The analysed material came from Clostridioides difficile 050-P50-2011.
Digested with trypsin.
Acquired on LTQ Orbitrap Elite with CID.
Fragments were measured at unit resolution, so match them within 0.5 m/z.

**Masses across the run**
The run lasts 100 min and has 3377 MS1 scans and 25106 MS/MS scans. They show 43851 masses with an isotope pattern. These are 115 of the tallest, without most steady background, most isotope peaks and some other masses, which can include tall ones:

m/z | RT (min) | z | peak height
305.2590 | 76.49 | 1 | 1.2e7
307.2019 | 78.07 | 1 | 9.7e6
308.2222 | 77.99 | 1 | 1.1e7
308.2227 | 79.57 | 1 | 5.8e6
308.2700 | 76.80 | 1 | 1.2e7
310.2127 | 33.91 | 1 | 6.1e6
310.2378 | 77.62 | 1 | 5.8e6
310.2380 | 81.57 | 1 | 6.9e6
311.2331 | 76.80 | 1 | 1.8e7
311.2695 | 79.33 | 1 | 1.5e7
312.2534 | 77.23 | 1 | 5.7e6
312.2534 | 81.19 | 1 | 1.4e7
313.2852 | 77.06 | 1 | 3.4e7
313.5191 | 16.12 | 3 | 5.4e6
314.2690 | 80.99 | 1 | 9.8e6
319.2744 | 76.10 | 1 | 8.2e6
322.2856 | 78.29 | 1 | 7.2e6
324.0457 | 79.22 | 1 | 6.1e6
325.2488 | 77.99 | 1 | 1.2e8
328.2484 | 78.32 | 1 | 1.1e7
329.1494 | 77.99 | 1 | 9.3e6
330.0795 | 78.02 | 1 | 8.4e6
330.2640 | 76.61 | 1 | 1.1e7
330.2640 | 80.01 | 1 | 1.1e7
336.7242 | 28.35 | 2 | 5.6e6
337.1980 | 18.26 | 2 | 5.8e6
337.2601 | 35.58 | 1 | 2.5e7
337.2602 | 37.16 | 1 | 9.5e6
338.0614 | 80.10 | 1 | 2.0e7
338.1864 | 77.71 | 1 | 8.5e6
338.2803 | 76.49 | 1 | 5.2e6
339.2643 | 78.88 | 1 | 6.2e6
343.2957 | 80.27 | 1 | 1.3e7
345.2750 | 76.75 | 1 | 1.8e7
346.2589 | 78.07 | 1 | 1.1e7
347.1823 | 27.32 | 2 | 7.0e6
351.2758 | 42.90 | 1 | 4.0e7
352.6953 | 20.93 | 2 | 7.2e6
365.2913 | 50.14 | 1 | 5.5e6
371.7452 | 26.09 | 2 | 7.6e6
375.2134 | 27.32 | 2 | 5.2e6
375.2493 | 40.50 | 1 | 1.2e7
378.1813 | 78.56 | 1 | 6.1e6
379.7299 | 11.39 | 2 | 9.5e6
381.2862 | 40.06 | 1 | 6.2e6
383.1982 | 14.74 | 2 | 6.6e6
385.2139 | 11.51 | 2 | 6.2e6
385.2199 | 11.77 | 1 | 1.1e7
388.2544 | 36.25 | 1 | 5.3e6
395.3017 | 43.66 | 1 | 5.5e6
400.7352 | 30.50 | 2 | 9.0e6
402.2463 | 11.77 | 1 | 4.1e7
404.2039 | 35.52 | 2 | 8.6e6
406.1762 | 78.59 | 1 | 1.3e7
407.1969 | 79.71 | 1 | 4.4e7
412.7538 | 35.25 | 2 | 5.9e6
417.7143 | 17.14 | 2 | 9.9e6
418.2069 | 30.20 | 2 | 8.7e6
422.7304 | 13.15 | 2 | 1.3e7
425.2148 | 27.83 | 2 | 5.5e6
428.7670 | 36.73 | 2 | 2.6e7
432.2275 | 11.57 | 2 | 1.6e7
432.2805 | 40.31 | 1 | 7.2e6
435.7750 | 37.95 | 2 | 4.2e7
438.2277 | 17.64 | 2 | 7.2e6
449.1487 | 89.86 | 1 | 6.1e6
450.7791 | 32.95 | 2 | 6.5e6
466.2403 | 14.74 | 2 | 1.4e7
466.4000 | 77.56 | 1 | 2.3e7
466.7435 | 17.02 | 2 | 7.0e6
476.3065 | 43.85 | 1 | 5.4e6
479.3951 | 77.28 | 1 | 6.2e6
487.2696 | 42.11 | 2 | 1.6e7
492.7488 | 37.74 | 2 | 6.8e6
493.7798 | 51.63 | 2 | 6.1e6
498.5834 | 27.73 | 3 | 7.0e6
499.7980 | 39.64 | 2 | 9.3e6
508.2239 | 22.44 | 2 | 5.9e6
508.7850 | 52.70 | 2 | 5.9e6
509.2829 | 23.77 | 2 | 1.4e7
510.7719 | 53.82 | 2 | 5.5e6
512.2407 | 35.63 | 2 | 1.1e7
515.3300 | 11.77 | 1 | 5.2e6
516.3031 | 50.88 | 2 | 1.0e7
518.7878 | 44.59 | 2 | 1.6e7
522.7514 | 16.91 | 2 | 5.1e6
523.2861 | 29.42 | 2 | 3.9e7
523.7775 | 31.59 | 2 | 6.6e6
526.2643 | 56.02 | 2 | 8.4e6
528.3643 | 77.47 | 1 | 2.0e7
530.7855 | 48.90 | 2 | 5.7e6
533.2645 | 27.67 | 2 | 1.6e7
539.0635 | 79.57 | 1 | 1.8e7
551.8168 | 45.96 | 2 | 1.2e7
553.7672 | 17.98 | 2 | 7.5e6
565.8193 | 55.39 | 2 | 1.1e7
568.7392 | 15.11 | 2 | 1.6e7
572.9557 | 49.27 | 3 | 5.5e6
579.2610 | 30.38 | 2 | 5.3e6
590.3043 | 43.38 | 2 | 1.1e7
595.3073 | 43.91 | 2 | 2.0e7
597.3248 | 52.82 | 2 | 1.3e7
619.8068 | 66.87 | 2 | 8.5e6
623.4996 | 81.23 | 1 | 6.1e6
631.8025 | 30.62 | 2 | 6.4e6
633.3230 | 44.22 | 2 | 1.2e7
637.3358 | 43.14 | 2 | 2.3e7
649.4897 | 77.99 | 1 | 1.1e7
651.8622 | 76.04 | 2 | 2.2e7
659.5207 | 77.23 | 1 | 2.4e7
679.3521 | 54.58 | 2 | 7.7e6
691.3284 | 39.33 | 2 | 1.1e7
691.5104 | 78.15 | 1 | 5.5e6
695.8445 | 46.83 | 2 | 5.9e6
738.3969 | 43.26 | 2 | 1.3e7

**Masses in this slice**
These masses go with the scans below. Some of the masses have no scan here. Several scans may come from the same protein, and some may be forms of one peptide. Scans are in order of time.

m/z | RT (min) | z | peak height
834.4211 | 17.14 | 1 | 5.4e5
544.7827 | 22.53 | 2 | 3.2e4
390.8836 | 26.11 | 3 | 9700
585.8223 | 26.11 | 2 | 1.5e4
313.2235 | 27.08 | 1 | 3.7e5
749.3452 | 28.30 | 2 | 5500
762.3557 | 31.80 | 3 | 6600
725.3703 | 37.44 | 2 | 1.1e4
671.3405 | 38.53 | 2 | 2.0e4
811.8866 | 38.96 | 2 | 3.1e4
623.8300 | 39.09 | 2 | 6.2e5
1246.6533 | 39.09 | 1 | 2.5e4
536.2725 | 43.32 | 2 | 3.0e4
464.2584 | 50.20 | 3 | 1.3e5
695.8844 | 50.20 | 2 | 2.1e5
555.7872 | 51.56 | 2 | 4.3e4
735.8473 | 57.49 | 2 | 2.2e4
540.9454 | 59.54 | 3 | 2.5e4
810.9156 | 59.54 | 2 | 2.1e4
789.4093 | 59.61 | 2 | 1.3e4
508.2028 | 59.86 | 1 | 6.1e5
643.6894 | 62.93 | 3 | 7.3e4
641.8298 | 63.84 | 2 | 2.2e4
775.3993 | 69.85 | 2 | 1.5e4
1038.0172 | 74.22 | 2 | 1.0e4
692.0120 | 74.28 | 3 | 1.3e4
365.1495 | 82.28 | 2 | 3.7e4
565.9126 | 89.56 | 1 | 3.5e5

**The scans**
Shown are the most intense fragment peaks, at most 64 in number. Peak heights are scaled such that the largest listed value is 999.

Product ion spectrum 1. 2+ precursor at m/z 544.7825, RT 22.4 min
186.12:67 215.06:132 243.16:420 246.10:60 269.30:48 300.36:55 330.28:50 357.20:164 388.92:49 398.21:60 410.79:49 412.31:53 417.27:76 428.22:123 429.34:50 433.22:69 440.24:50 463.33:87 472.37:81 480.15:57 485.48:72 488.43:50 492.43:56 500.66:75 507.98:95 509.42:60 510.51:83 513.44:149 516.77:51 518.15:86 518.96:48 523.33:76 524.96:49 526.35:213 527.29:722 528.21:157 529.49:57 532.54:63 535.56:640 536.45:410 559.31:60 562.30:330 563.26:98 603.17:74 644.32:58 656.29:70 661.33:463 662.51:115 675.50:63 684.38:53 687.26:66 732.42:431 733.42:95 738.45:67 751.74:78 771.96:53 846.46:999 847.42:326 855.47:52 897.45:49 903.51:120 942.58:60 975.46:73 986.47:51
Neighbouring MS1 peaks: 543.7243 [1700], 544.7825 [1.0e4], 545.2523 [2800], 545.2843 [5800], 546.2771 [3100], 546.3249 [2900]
Peak identities:
846.46,y8
527.29,b5
535.56,prec-H2O++
661.33,y6
732.42,y7
243.16,b2
562.30,y5
847.42,y8 M+1
357.20,b3
528.21,b5 M+1
215.06,a2
428.22,b4
662.51,y6 M+1
563.26,y5 M+1
733.42,y7 M+1
975.46,y9
656.29,b6
433.22,y4
942.58,b9
644.32,y6-NH3
855.47,b8
Proposed sequence: IENAVEQASK
Confidence: 99%
From: Transglycosylase SLT domain-containing protein (KRQ00_001437, A0A9P3WTX6)

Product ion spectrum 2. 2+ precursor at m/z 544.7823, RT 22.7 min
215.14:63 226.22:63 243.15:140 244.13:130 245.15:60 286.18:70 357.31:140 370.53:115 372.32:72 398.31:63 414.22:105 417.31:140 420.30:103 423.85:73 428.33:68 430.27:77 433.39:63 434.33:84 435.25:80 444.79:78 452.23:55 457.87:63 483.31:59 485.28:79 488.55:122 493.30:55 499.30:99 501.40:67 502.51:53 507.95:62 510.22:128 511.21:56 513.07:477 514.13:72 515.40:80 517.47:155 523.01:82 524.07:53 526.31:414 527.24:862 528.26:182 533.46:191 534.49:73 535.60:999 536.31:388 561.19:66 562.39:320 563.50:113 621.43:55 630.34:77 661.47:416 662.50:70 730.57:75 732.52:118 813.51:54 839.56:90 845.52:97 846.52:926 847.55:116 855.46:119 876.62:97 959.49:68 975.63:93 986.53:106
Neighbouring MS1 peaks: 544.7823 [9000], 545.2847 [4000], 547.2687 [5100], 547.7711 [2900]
The same precursor as scan 1 and at about the same time. The peaks in common include that scan's b5, b8, y4, y5, y6, y7, y8 and y9.
Peak identities:
535.60,prec-H2O++
846.52,y8
527.24,b5
661.47,y6
562.39,y5
528.26,b5 M+1
357.31,b3
243.15,b2
488.55,y9++
855.46,b8
732.52,y7
847.55,y8 M+1
563.50,y5 M+1
975.63,y9
423.85,y8++
662.50,y6 M+1
428.33,b4
226.22,b2-NH3
433.39,y4
215.14,a2
Proposed sequence: IENAVEQASK
Confidence: 99%
From: Transglycosylase SLT domain-containing protein (KRQ00_001437, A0A9P3WTX6)

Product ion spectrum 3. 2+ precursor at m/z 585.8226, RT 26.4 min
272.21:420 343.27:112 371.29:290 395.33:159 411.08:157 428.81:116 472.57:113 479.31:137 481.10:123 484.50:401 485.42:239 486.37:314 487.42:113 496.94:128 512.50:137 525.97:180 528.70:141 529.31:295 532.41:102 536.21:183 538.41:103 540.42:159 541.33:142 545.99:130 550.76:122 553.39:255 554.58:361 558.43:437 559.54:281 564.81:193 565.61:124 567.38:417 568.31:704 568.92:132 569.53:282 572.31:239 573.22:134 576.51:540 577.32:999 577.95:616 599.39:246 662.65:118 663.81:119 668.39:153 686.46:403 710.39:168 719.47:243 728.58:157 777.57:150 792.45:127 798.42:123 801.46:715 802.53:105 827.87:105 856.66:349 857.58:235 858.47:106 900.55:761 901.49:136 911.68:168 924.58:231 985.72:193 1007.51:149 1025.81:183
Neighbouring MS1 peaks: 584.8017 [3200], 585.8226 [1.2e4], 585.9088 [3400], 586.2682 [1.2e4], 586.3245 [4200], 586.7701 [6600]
Peak identities:
576.51,prec-H2O++
856.66,y7
599.39,y5
572.31,b5
857.58,y7 M+1
985.72,y8
728.58,y6
1007.51,b9-NH3
798.42,b7
428.81,y7++
Proposed sequence: NAEKEPEIIK
Confidence: 99%
From: Peptidoglycan-N-acetylglucosamine deacetylase (pgdA_3, A0A6N2Y640)

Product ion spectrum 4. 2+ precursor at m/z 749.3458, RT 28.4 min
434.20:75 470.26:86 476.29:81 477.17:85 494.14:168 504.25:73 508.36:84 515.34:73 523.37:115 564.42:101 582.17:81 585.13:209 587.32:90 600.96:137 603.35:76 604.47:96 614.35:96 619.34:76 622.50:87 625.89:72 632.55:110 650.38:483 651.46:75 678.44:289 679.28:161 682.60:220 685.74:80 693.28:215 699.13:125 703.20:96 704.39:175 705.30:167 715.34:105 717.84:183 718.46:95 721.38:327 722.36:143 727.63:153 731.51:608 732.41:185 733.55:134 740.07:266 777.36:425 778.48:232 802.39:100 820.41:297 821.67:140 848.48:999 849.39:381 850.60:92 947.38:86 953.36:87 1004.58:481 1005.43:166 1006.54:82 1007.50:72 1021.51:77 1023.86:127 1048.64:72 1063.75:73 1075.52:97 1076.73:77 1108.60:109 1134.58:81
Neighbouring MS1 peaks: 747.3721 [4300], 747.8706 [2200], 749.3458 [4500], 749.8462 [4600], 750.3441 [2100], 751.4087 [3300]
Peak identities:
848.48,y8
650.38,b7
1004.58,y10
777.36,y7
849.39,y8 M+1
721.38,b8
820.41,b9
678.44,y6
778.48,y7 M+1
1005.43,y10 M+1
679.28,y6 M+1
722.36,b8 M+1
523.37,a6
1108.60,b12
564.42,y5
802.39,b9-H2O
1075.52,y11
476.29,b5-H2O
1021.51,b11
651.46,b7 M+1
Proposed sequence: GYDSAGVAVNSSNEK
Confidence: 99%
From: Glutamine--fructose-6-phosphate aminotransferase [isomerizing] (glmS, Q18CK9)

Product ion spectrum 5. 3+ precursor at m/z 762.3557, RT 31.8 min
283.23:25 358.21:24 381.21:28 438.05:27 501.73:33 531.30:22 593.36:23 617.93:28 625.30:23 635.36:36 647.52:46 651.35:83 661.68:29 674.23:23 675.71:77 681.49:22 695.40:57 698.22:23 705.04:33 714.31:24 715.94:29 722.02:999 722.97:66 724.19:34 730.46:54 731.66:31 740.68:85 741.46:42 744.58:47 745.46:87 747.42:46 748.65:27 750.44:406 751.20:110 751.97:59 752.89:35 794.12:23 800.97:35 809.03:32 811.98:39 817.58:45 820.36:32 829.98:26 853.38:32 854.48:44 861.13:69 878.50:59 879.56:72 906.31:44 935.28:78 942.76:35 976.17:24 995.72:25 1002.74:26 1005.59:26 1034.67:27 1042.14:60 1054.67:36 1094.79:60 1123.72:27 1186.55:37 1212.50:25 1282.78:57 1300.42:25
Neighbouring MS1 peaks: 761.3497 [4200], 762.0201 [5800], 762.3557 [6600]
Peak identities:
651.35,y6
878.50,y8
1186.55,b11
1212.50,y11
Proposed sequence: ALSQNNQQTSNGYNLSSNSEK picked at isotope +1
Confidence: 60%
From: Transglycosylase SLT domain-containing protein (KRQ00_001437, A0A9P3WTX6), if the peptide is right

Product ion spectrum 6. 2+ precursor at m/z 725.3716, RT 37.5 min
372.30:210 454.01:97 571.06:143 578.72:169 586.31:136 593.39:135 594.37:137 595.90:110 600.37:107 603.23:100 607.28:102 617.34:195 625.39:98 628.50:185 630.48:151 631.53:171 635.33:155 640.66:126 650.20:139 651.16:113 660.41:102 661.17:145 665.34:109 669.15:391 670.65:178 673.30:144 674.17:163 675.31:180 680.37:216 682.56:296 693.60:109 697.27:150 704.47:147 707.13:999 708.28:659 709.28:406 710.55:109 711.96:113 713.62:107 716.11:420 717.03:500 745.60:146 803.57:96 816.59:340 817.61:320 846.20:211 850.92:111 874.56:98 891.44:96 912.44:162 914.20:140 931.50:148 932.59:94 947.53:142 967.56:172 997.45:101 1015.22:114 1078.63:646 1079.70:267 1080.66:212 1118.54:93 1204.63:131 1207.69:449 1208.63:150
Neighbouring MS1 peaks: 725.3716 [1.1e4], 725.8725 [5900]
Peak identities:
1078.63,y10
1207.69,y11
716.11,prec-H2O++
816.59,y8
1079.70,y10 M+1
372.30,b3
617.34,b5-NH3
631.53,y6
1208.63,y11 M+1
931.50,y9
745.60,y7
1204.63,b11
932.59,y9 M+1
Proposed sequence: NKEFDANSINAVK
Confidence: 99%
From: PTS system mannose-specific EIID component (manZ_1, A0A031WG19)

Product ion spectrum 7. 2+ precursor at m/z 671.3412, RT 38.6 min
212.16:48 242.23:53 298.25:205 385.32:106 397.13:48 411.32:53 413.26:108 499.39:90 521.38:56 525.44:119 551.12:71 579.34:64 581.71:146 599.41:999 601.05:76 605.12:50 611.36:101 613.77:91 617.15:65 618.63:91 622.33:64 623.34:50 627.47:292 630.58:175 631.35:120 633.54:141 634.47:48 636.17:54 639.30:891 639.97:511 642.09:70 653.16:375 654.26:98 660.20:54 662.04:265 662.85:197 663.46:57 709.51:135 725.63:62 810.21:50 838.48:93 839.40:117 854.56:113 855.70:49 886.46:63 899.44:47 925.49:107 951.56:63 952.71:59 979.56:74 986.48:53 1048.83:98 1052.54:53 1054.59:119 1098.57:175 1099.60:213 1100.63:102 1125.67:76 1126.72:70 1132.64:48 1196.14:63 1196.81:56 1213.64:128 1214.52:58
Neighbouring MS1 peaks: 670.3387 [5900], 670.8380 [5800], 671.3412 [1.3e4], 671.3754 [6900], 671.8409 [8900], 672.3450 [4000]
Peak identities:
1098.57,y9
633.54,b5
709.51,y6
1213.64,y10
1048.83,b9
838.48,y7
622.33,y5
951.56,y8
1214.52,y10 M+1
521.38,y4
634.47,b5 M+1
Proposed sequence: KDFIESTNIM(ox)K
Confidence: 90%
From: Peptidoglycan-N-acetylglucosamine deacetylase (pgdA_3, A0A6N2Y640)

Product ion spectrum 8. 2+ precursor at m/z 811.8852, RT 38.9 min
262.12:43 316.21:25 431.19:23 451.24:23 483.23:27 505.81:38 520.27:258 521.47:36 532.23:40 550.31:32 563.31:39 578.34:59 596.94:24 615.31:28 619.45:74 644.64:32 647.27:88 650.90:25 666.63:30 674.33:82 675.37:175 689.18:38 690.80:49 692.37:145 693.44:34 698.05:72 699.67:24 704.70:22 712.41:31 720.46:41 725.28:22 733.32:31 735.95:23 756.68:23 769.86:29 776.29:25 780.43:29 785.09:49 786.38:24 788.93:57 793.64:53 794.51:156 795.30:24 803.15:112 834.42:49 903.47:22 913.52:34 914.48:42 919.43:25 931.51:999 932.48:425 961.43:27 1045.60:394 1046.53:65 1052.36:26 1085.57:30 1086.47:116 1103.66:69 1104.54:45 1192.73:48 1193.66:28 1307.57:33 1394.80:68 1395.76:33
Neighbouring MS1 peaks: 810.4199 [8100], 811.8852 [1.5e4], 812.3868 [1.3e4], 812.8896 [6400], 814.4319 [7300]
Peak identities:
931.51,y10
932.48,y10 M+1
1045.60,y11
520.27,y6
675.37,b6-NH3
692.37,b6
1086.47,b10-NH3
803.15,prec-H2O++
674.33,b6-H2O
619.45,y7
698.05,y14++
1103.66,b10
1394.80,y14
1046.53,y11 M+1
578.34,b5
834.42,y9
1192.73,y12
1104.54,b10 M+1
914.48,y10-NH3
720.46,y8
913.52,y10-H2O
693.44,b6 M+1
1307.57,y13
1395.76,y14 M+1
550.31,a5
1085.57,b10-H2O
1193.66,y12 M+1
316.21,b3
596.94,y12++
431.19,b4
903.47,b8
Proposed sequence: VESDFNPNTVSSAGAK
Confidence: 99%
From: Transglycosylase SLT domain-containing protein (KRQ00_001437, A0A9P3WTX6)

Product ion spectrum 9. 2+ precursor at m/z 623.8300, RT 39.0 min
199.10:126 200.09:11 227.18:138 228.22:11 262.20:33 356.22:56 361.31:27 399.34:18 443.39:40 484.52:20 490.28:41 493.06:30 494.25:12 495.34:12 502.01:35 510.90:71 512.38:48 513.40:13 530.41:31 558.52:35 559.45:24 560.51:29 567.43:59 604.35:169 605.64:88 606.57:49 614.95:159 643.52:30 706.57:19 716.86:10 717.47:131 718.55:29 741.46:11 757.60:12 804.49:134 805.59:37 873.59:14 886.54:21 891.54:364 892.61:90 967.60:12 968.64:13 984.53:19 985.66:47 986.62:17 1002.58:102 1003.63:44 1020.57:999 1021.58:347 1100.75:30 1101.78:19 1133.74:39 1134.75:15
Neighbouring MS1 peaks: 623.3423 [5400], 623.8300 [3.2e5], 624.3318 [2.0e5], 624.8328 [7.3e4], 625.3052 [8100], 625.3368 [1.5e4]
Peak identities:
1020.57,y9
891.54,y8
1021.58,y9 M+1
604.35,y5
614.95,prec-H2O++
227.18,b2
804.49,y7
717.47,y6
1002.58,y9-H2O
892.61,y8 M+1
510.90,y9++
567.43,y10++
356.22,b3
512.38,b5-H2O
985.66,b9
490.28,y4
443.39,b4
1133.74,y10
805.59,y7 M+1
262.20,y2
530.41,b5
643.52,b6
1100.75,b10
718.55,y6 M+1
361.31,y3
886.54,b8
1101.78,b10 M+1
986.62,b9 M+1
1134.75,y10 M+1
513.40,b5-H2O M+1
967.60,b9-H2O
Proposed sequence: IIESSLNEVDK
Confidence: 99%
From: ABC transporter methionine-specific permease (metI, A0AAX3GWW4)

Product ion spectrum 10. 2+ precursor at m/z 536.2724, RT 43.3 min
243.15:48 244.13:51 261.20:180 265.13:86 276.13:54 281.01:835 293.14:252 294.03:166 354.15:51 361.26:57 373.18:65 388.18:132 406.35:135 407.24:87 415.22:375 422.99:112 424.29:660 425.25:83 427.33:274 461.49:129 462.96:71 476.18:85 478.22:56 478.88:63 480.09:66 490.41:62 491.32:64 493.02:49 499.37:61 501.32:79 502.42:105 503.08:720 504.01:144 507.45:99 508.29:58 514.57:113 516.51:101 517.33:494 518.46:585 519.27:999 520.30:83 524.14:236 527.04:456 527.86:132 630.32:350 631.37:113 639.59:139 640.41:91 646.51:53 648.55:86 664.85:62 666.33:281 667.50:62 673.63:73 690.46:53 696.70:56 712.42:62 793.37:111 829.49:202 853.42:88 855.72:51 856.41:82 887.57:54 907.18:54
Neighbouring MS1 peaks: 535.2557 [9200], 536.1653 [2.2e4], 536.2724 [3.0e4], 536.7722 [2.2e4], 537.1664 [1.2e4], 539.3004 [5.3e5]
Peak identities:
424.29,y3
517.33,b4-H2O
527.04,prec-H2O++
415.22,y6++
630.32,b5-H2O
666.33,y5
829.49,y6
261.20,y2
388.18,b3-H2O
631.37,b5-H2O M+1
793.37,b6-H2O
425.25,y3 M+1
667.50,y5 M+1
244.13,y2-NH3
243.15,b2
Proposed sequence: EIYEIYNK
Confidence: 65%
From: Sodium:phosphate symporter (SAMEA1710456_02884, A0AAX3H2G0), if the peptide is right

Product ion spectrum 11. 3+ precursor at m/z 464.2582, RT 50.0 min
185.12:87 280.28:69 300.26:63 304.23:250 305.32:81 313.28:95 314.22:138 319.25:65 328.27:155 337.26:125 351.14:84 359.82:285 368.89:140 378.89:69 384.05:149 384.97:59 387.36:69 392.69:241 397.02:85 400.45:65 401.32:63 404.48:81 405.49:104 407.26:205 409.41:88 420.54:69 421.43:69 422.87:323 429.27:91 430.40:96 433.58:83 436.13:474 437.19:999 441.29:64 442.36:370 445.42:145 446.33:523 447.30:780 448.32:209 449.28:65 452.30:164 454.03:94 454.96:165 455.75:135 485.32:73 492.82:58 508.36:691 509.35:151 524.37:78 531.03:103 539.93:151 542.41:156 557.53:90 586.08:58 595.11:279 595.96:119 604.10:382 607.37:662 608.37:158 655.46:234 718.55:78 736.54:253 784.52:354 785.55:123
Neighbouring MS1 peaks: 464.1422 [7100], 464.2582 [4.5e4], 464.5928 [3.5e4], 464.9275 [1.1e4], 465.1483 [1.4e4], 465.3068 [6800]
Peak identities:
508.36,y4
607.37,y5
604.10,y11++
442.36,b9++
784.52,b8
736.54,y6
304.23,y5++
392.69,b8++
655.46,b7
407.26,y3
608.37,y5 M+1
542.41,b6
328.27,b7++
539.93,y10++
509.35,y4 M+1
368.89,y6++
785.55,b8 M+1
313.28,b3
454.03,y8++
557.53,b11-H2O++
185.12,b2
524.37,b6-H2O
485.32,b5
319.25,b7-H2O++
492.82,b10++
Proposed sequence: ALQATGLEVTM(ox)IK
Confidence: 99%
From: Small ribosomal subunit protein uS11 (rpsK, Q18CI7)

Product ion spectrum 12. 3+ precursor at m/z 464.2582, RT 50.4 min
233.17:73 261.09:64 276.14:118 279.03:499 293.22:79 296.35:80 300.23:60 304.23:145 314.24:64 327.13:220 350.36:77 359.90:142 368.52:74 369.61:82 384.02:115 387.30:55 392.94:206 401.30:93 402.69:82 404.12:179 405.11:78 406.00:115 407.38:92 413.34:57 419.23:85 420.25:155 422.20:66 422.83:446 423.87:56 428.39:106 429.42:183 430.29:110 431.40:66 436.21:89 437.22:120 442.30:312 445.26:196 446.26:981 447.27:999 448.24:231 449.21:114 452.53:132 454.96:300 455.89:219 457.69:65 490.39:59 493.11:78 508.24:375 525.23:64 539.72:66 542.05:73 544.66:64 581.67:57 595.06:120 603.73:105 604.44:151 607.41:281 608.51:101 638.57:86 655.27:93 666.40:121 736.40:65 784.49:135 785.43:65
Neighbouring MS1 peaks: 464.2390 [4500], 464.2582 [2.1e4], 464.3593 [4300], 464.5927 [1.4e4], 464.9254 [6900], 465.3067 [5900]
Same precursor as scan 11 and at about the same time. Shared peaks include that scan's b8++, b9++, y3, y4, y5, y5++, y6 and y11++.
Peak identities:
508.24,y4
442.30,b9++
607.41,y5
392.94,b8++
304.23,y5++
784.49,b8
603.73,y11++
608.51,y5 M+1
655.27,b7
407.38,y3
736.40,y6
785.43,b8 M+1
490.39,y4-H2O
Proposed sequence: ALQATGLEVTM(ox)IK
Confidence: 99%
From: Small ribosomal subunit protein uS11 (rpsK, Q18CI7)

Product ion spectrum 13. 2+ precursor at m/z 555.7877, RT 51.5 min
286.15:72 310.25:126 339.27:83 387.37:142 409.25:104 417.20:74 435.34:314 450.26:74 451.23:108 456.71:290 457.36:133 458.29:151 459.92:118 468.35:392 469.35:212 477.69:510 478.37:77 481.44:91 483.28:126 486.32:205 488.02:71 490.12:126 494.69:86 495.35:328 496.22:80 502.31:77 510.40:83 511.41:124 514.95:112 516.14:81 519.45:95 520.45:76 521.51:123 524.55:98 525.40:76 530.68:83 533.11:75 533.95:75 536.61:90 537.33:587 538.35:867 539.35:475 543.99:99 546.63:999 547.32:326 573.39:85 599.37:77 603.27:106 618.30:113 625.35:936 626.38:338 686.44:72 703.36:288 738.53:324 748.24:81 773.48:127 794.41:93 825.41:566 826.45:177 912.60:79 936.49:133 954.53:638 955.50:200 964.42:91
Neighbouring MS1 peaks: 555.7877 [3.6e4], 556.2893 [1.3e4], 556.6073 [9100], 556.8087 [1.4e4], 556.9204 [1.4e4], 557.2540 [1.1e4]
Peak identities:
546.63,prec-H2O++
625.35,y5
538.35,y4
954.53,y8
825.41,y7
477.69,y8++
626.38,y5 M+1
738.53,y6
486.32,b5
955.50,y8 M+1
826.45,y7 M+1
458.29,a5
936.49,y8-H2O or a9
773.48,a8
310.25,y2
964.42,b9
573.39,b6
286.15,b3
Proposed sequence: GVESISDLYK
Confidence: 99%
From: Transglycosylase SLT domain-containing protein (KRQ00_001437, A0A9P3WTX6)

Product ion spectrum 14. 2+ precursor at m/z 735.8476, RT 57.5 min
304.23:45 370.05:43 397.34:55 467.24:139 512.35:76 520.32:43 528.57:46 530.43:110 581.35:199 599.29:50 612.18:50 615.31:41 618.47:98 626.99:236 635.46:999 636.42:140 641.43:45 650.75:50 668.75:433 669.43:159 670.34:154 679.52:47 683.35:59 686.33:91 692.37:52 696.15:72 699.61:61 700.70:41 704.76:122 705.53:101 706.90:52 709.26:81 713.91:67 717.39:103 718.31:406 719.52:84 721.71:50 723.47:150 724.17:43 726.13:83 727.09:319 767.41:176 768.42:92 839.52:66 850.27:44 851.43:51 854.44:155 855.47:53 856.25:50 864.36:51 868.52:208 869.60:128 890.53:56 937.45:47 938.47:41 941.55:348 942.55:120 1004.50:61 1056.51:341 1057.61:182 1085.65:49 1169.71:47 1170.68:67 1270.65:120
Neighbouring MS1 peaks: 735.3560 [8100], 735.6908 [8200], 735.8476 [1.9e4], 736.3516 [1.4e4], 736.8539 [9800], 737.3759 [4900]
Peak identities:
941.55,y7
1056.51,y8
727.09,prec-H2O++
626.99,y10-H2O++
581.35,y4
1057.61,y8 M+1
767.41,y5
854.44,y6
467.24,y3
1270.65,y10
942.55,y7 M+1
530.43,b5
768.42,y5 M+1
686.33,b7-H2O
512.35,b5-H2O
1004.50,b9
890.53,b8
397.34,b4-H2O
855.47,y6 M+1
692.37,y11++
599.29,b6-H2O
1169.71,y9
304.23,y2
Proposed sequence: SLTLDSSWNYER
Confidence: 99%
From: PTS system mannose-specific EIID component (manZ_1, A0A031WG19)

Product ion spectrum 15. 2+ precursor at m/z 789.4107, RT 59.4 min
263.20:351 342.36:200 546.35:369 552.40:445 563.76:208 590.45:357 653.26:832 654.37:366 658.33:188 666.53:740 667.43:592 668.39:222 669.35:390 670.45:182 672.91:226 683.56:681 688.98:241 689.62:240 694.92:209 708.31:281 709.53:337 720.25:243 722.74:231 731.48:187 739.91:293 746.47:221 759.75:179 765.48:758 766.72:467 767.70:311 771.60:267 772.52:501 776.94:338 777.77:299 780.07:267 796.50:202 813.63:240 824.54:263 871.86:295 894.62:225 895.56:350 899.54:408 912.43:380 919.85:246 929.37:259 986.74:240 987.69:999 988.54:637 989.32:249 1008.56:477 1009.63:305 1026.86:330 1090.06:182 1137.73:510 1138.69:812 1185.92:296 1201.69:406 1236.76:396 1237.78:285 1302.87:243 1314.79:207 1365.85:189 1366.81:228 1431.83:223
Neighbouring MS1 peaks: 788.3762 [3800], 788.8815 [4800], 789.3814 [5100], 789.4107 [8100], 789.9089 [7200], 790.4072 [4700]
Peak identities:
765.48,y6
666.53,y5
683.56,y11++
1137.73,y9
1008.56,y8
552.40,y4
1236.76,y10
912.43,b8
1009.63,y8 M+1
739.91,y12++
1237.78,y10 M+1
1302.87,b11
813.63,b7
894.62,y7
1431.83,b12
796.50,b7-NH3
342.36,b3
1365.85,y11
Proposed sequence: VLEVENEVNYLEK
Confidence: 90%
From: Sodium:phosphate symporter (SAMEA1710456_02884, A0AAX3H2G0)

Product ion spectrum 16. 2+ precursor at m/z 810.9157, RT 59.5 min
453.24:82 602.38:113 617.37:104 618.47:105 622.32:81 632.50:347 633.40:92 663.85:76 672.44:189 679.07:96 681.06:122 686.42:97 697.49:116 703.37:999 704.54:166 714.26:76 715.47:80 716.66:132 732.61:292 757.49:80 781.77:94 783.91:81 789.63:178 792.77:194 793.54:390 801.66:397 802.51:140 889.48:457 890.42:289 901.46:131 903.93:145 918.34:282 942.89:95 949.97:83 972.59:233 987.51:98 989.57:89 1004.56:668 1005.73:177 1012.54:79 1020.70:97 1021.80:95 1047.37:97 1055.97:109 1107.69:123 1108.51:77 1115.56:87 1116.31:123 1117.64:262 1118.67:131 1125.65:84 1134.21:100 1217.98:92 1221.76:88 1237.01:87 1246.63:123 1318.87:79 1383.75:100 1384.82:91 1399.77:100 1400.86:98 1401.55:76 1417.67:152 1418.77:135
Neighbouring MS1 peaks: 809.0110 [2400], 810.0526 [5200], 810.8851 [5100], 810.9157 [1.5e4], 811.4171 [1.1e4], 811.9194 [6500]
Peak identities:
703.37,y7
1004.56,y10
889.48,y9
801.66,prec-H2O++
632.50,y6
890.42,y9 M+1
918.34,b8
1117.64,y11
972.59,b9-NH3
1005.73,y10 M+1
704.54,y7 M+1
1417.67,b13
1418.77,b13 M+1
901.46,b8-NH3
1118.67,y11 M+1
1246.63,y12
681.06,y13++
617.37,b5
1399.77,b13-H2O
1400.86,b13-H2O M+1
987.51,y10-NH3
686.42,y7-NH3
633.40,y6 M+1
989.57,b9
714.26,b6-H2O
Proposed sequence: LFNELDSVANNTVGK
Confidence: 99%
From: Transglycosylase SLT domain-containing protein (KRQ00_001437, A0A9P3WTX6)

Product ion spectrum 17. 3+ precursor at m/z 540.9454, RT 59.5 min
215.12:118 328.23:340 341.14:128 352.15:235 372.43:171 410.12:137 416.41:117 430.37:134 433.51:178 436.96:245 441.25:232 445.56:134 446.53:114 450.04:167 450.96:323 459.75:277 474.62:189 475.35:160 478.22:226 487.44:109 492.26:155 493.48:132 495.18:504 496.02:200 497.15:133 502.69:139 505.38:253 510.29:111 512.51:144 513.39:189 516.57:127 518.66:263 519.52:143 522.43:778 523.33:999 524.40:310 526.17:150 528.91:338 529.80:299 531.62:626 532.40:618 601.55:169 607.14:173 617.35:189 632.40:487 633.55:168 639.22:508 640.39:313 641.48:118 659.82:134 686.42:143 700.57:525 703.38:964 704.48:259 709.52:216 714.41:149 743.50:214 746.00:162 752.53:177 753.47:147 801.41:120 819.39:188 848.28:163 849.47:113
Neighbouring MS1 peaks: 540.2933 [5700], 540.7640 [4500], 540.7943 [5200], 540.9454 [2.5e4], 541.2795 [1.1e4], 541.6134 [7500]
Same neutral mass as scan 16, in a different charge state and at about the same time. Recurring here: scan 16's b5, y6 and y7.
Peak identities:
703.38,y7
700.57,b13-H2O++
495.18,b9++
632.40,y6
450.96,b8-H2O++
459.75,b8++
704.48,y7 M+1
352.15,y7++
709.52,b13++
617.35,b5
819.39,b7
633.55,y6 M+1
714.41,b6-H2O
445.56,y9++
659.82,b12++
Proposed sequence: LFNELDSVANNTVGK
Confidence: 90%
From: Transglycosylase SLT domain-containing protein (KRQ00_001437, A0A9P3WTX6)

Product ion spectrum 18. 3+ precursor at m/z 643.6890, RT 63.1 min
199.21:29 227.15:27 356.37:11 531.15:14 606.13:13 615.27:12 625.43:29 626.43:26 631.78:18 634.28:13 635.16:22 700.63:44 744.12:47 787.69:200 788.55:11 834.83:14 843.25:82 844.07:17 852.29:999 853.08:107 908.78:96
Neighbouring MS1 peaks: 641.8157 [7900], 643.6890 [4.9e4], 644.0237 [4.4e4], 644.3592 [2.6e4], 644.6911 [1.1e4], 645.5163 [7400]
Relative to scan 9, this peptide measures about 682.40 Da heavier. Recurring here: that scan's b2. Shifted by that mass, divided by the ion's charge: that scan's y9++ to 852.29 (y16++ here), y10++ to 908.78 (y17++ here).
Peak identities:
852.29,y16++
787.69,y15++
908.78,y17++
843.25,y16-H2O++ or y16-NH3++
744.12,y14++
700.63,y13++
199.21,a2
625.43,b6-H2O
227.15,b2
Proposed sequence: IIESSLNEVDKGLIEAAK
Confidence: 90%
From: ABC transporter methionine-specific permease (metI, A0AAX3GWW4)

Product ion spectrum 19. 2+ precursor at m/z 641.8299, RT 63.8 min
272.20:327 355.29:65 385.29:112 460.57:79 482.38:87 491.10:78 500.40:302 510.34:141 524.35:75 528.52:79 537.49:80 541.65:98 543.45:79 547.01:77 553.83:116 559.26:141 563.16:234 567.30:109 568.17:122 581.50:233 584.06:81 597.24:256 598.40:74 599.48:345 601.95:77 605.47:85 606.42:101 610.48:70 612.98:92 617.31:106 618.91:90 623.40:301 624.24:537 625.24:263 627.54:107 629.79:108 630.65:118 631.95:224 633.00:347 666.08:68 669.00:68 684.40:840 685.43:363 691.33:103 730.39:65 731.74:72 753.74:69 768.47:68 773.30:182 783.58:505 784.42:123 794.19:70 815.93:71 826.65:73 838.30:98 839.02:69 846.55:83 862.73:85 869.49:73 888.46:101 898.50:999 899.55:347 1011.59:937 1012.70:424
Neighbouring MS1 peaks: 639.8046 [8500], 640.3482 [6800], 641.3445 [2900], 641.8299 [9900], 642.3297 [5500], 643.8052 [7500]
Peak identities:
898.50,y8
1011.59,y9
684.40,y6
783.58,y7
1012.70,y9 M+1
685.43,y6 M+1
633.00,prec-H2O++
899.55,y8 M+1
599.48,b6
272.20,b3
500.40,b5
597.24,y5
563.16,y10++
581.50,b6-H2O
510.34,y4
784.42,y7 M+1
385.29,b4
888.46,b9
482.38,b5-H2O
598.40,y5 M+1
Proposed sequence: TGILDVSSDFTK
Confidence: 99%
From: Spore germination protein-like protein (SAMEA1402366_03236, A0AB74R788)

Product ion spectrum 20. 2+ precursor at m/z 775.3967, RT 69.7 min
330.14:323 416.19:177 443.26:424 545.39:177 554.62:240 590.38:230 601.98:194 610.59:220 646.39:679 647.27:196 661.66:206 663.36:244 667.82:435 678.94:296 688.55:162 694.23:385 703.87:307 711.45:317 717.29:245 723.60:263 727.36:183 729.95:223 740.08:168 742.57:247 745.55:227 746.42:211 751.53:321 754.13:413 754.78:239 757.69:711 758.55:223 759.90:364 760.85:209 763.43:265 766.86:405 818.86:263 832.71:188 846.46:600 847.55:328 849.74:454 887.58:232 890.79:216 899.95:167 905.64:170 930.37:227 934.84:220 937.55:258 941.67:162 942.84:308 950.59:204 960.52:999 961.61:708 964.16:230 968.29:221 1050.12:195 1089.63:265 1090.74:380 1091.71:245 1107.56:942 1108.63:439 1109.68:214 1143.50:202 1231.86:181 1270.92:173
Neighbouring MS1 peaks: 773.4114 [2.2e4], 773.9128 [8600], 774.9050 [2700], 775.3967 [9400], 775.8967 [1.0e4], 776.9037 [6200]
Peak identities:
960.52,y8
1107.56,y9
961.61,y8 M+1
646.39,y5
846.46,y7
1108.63,y9 M+1
443.26,b4
847.55,y7 M+1
330.14,b3
590.38,b5
647.27,y5 M+1
727.36,y6-H2O
Proposed sequence: TDLLFNTVNDIER
Confidence: 95%
From: Sodium:phosphate symporter (SAMEA1710456_02884, A0AAX3H2G0)

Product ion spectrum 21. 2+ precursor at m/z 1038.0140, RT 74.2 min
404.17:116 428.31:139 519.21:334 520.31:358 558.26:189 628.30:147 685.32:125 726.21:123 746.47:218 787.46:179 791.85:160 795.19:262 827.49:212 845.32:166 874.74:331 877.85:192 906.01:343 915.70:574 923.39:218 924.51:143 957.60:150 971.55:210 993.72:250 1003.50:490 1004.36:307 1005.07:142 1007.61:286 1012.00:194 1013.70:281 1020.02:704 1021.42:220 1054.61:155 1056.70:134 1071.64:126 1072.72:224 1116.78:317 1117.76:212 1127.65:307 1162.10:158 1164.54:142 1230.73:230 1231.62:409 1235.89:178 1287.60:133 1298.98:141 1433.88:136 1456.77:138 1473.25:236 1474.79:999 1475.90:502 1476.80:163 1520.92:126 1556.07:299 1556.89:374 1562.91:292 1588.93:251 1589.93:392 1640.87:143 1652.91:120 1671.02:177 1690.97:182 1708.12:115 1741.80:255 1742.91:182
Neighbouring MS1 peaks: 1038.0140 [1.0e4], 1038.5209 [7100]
Peak identities:
1474.79,y13
1475.90,y13 M+1
1003.50,y9
519.21,y5
874.74,y8
1116.78,y10
1004.36,y9 M+1
1556.07,b14
795.19,y14++
1741.80,b16
1588.93,y14
1230.73,y11
746.47,y7
827.49,b8-NH3
1117.76,y10 M+1
1742.91,b16 M+1
1671.02,b15
1054.61,b10-NH3
1456.77,y13-H2O
1071.64,b10
1652.91,b15-H2O
404.17,y4
Proposed sequence: DLGVTNPFNIEQNIDAGTR picked at isotope +1
Confidence: 99%
From: Transglycosylase SLT domain-containing protein (KRQ00_001437, A0A9P3WTX6)

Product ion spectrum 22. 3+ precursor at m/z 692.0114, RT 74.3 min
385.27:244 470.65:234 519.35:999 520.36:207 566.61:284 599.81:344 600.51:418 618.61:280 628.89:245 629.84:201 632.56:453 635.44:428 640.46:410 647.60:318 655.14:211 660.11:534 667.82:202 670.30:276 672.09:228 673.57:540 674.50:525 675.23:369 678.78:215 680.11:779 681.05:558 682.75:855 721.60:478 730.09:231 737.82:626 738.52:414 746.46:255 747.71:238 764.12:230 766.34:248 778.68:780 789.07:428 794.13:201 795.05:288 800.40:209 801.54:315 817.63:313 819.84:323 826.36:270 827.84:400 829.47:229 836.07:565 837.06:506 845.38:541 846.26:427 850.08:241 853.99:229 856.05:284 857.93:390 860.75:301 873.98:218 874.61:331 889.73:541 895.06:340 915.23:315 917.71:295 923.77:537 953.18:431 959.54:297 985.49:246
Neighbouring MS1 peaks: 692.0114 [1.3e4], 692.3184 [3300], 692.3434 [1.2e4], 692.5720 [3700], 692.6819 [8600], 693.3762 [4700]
Peak identities:
519.35,y5
778.68,b14++
836.07,b15++
923.77,y17++
632.56,y6
600.51,b6
895.06,y16++
874.61,y8
795.05,y14++
746.46,y7
385.27,b4
520.36,y5 M+1
Proposed sequence: DLGVTNPFNIEQNIDAGTR
Confidence: 99%
From: Transglycosylase SLT domain-containing protein (KRQ00_001437, A0A9P3WTX6)

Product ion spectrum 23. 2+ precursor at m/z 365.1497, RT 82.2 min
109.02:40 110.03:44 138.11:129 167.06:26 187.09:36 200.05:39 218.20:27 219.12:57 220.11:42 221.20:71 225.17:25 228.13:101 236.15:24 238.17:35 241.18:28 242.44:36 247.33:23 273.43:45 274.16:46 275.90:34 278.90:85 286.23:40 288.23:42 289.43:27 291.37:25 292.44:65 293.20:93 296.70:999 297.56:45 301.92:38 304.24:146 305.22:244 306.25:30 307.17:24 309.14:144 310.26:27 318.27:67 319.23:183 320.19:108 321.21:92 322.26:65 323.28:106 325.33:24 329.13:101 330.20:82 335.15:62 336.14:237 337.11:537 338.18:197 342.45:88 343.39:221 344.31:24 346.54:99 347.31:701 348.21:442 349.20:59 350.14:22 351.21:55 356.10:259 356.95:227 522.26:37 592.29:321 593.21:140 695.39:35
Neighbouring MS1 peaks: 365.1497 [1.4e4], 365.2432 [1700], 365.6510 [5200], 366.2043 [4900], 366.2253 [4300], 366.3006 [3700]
Peak identities: -
Proposed sequence: unidentified

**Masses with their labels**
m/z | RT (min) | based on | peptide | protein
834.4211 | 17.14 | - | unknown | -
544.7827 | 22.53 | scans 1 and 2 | IENAVEQASK | Transglycosylase SLT domain-containing protein (A0A9P3WTX6)
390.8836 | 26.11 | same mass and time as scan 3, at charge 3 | NAEKEPEIIK | Peptidoglycan-N-acetylglucosamine deacetylase (A0A6N2Y640)
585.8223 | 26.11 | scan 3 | NAEKEPEIIK | Peptidoglycan-N-acetylglucosamine deacetylase (A0A6N2Y640)
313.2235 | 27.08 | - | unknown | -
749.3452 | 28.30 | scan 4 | GYDSAGVAVNSSNEK | glmS
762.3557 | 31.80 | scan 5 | ALSQNNQQTSNGYNLSSNSEK picked at isotope +1 (uncertain) | Transglycosylase SLT domain-containing protein (A0A9P3WTX6), if the peptide is right
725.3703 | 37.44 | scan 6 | NKEFDANSINAVK | PTS system mannose-specific EIID component (A0A031WG19)
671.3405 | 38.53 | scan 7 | KDFIESTNIM(ox)K | Peptidoglycan-N-acetylglucosamine deacetylase (A0A6N2Y640)
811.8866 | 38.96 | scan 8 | VESDFNPNTVSSAGAK | Transglycosylase SLT domain-containing protein (A0A9P3WTX6)
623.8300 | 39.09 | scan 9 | IIESSLNEVDK | metI
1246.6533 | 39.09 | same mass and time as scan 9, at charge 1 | IIESSLNEVDK | metI
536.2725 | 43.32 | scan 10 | EIYEIYNK (uncertain) | Sodium:phosphate symporter (A0AAX3H2G0), if the peptide is right
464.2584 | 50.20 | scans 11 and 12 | ALQATGLEVTM(ox)IK | rpsK
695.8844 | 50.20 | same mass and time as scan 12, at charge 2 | ALQATGLEVTM(ox)IK | rpsK
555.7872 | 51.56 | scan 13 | GVESISDLYK | Transglycosylase SLT domain-containing protein (A0A9P3WTX6)
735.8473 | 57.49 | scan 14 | SLTLDSSWNYER | PTS system mannose-specific EIID component (A0A031WG19)
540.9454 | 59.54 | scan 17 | LFNELDSVANNTVGK | Transglycosylase SLT domain-containing protein (A0A9P3WTX6)
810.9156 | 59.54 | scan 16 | LFNELDSVANNTVGK | Transglycosylase SLT domain-containing protein (A0A9P3WTX6)
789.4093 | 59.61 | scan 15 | VLEVENEVNYLEK | Sodium:phosphate symporter (A0AAX3H2G0)
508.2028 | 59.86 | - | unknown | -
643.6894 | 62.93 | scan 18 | IIESSLNEVDKGLIEAAK | metI
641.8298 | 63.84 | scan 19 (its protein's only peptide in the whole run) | TGILDVSSDFTK | Spore germination protein-like protein (A0AB74R788) (rests on one peptide)
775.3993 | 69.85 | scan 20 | TDLLFNTVNDIER | Sodium:phosphate symporter (A0AAX3H2G0)
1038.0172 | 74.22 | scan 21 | DLGVTNPFNIEQNIDAGTR picked at isotope +1 | Transglycosylase SLT domain-containing protein (A0A9P3WTX6)
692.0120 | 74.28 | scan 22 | DLGVTNPFNIEQNIDAGTR | Transglycosylase SLT domain-containing protein (A0A9P3WTX6)
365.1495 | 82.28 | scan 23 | unknown | -
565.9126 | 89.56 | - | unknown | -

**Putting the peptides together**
- Scans 1, 2, 8, 13, 16, 17, 21 and 22: 5 peptides of Transglycosylase SLT domain-containing protein (KRQ00_001437, A0A9P3WTX6). These scans cover residues 66-80, 95-104, 119-134, 146-164 and 195-204 of its 222 residues. Scan 5 may belong here too.
- Scans 3 and 7: 2 peptides of Peptidoglycan-N-acetylglucosamine deacetylase (pgdA_3, A0A6N2Y640). These scans cover residues 77-86 and 115-125 of its 232 residues.
- Scans 6 and 14: 2 peptides of PTS system mannose-specific EIID component (manZ_1, A0A031WG19). These scans cover residues 29-40 and 100-112 of its 280 residues.
- Scans 9 and 18: 2 peptides of ABC transporter methionine-specific permease (metI, A0AAX3GWW4). These scans cover residues 110-127 of its 218 residues.
- Scans 15 and 20: 2 peptides of Sodium:phosphate symporter (SAMEA1710456_02884, A0AAX3H2G0). These scans cover residues 405-417 and 476-488 of its 539 residues. Scan 10 may belong here too.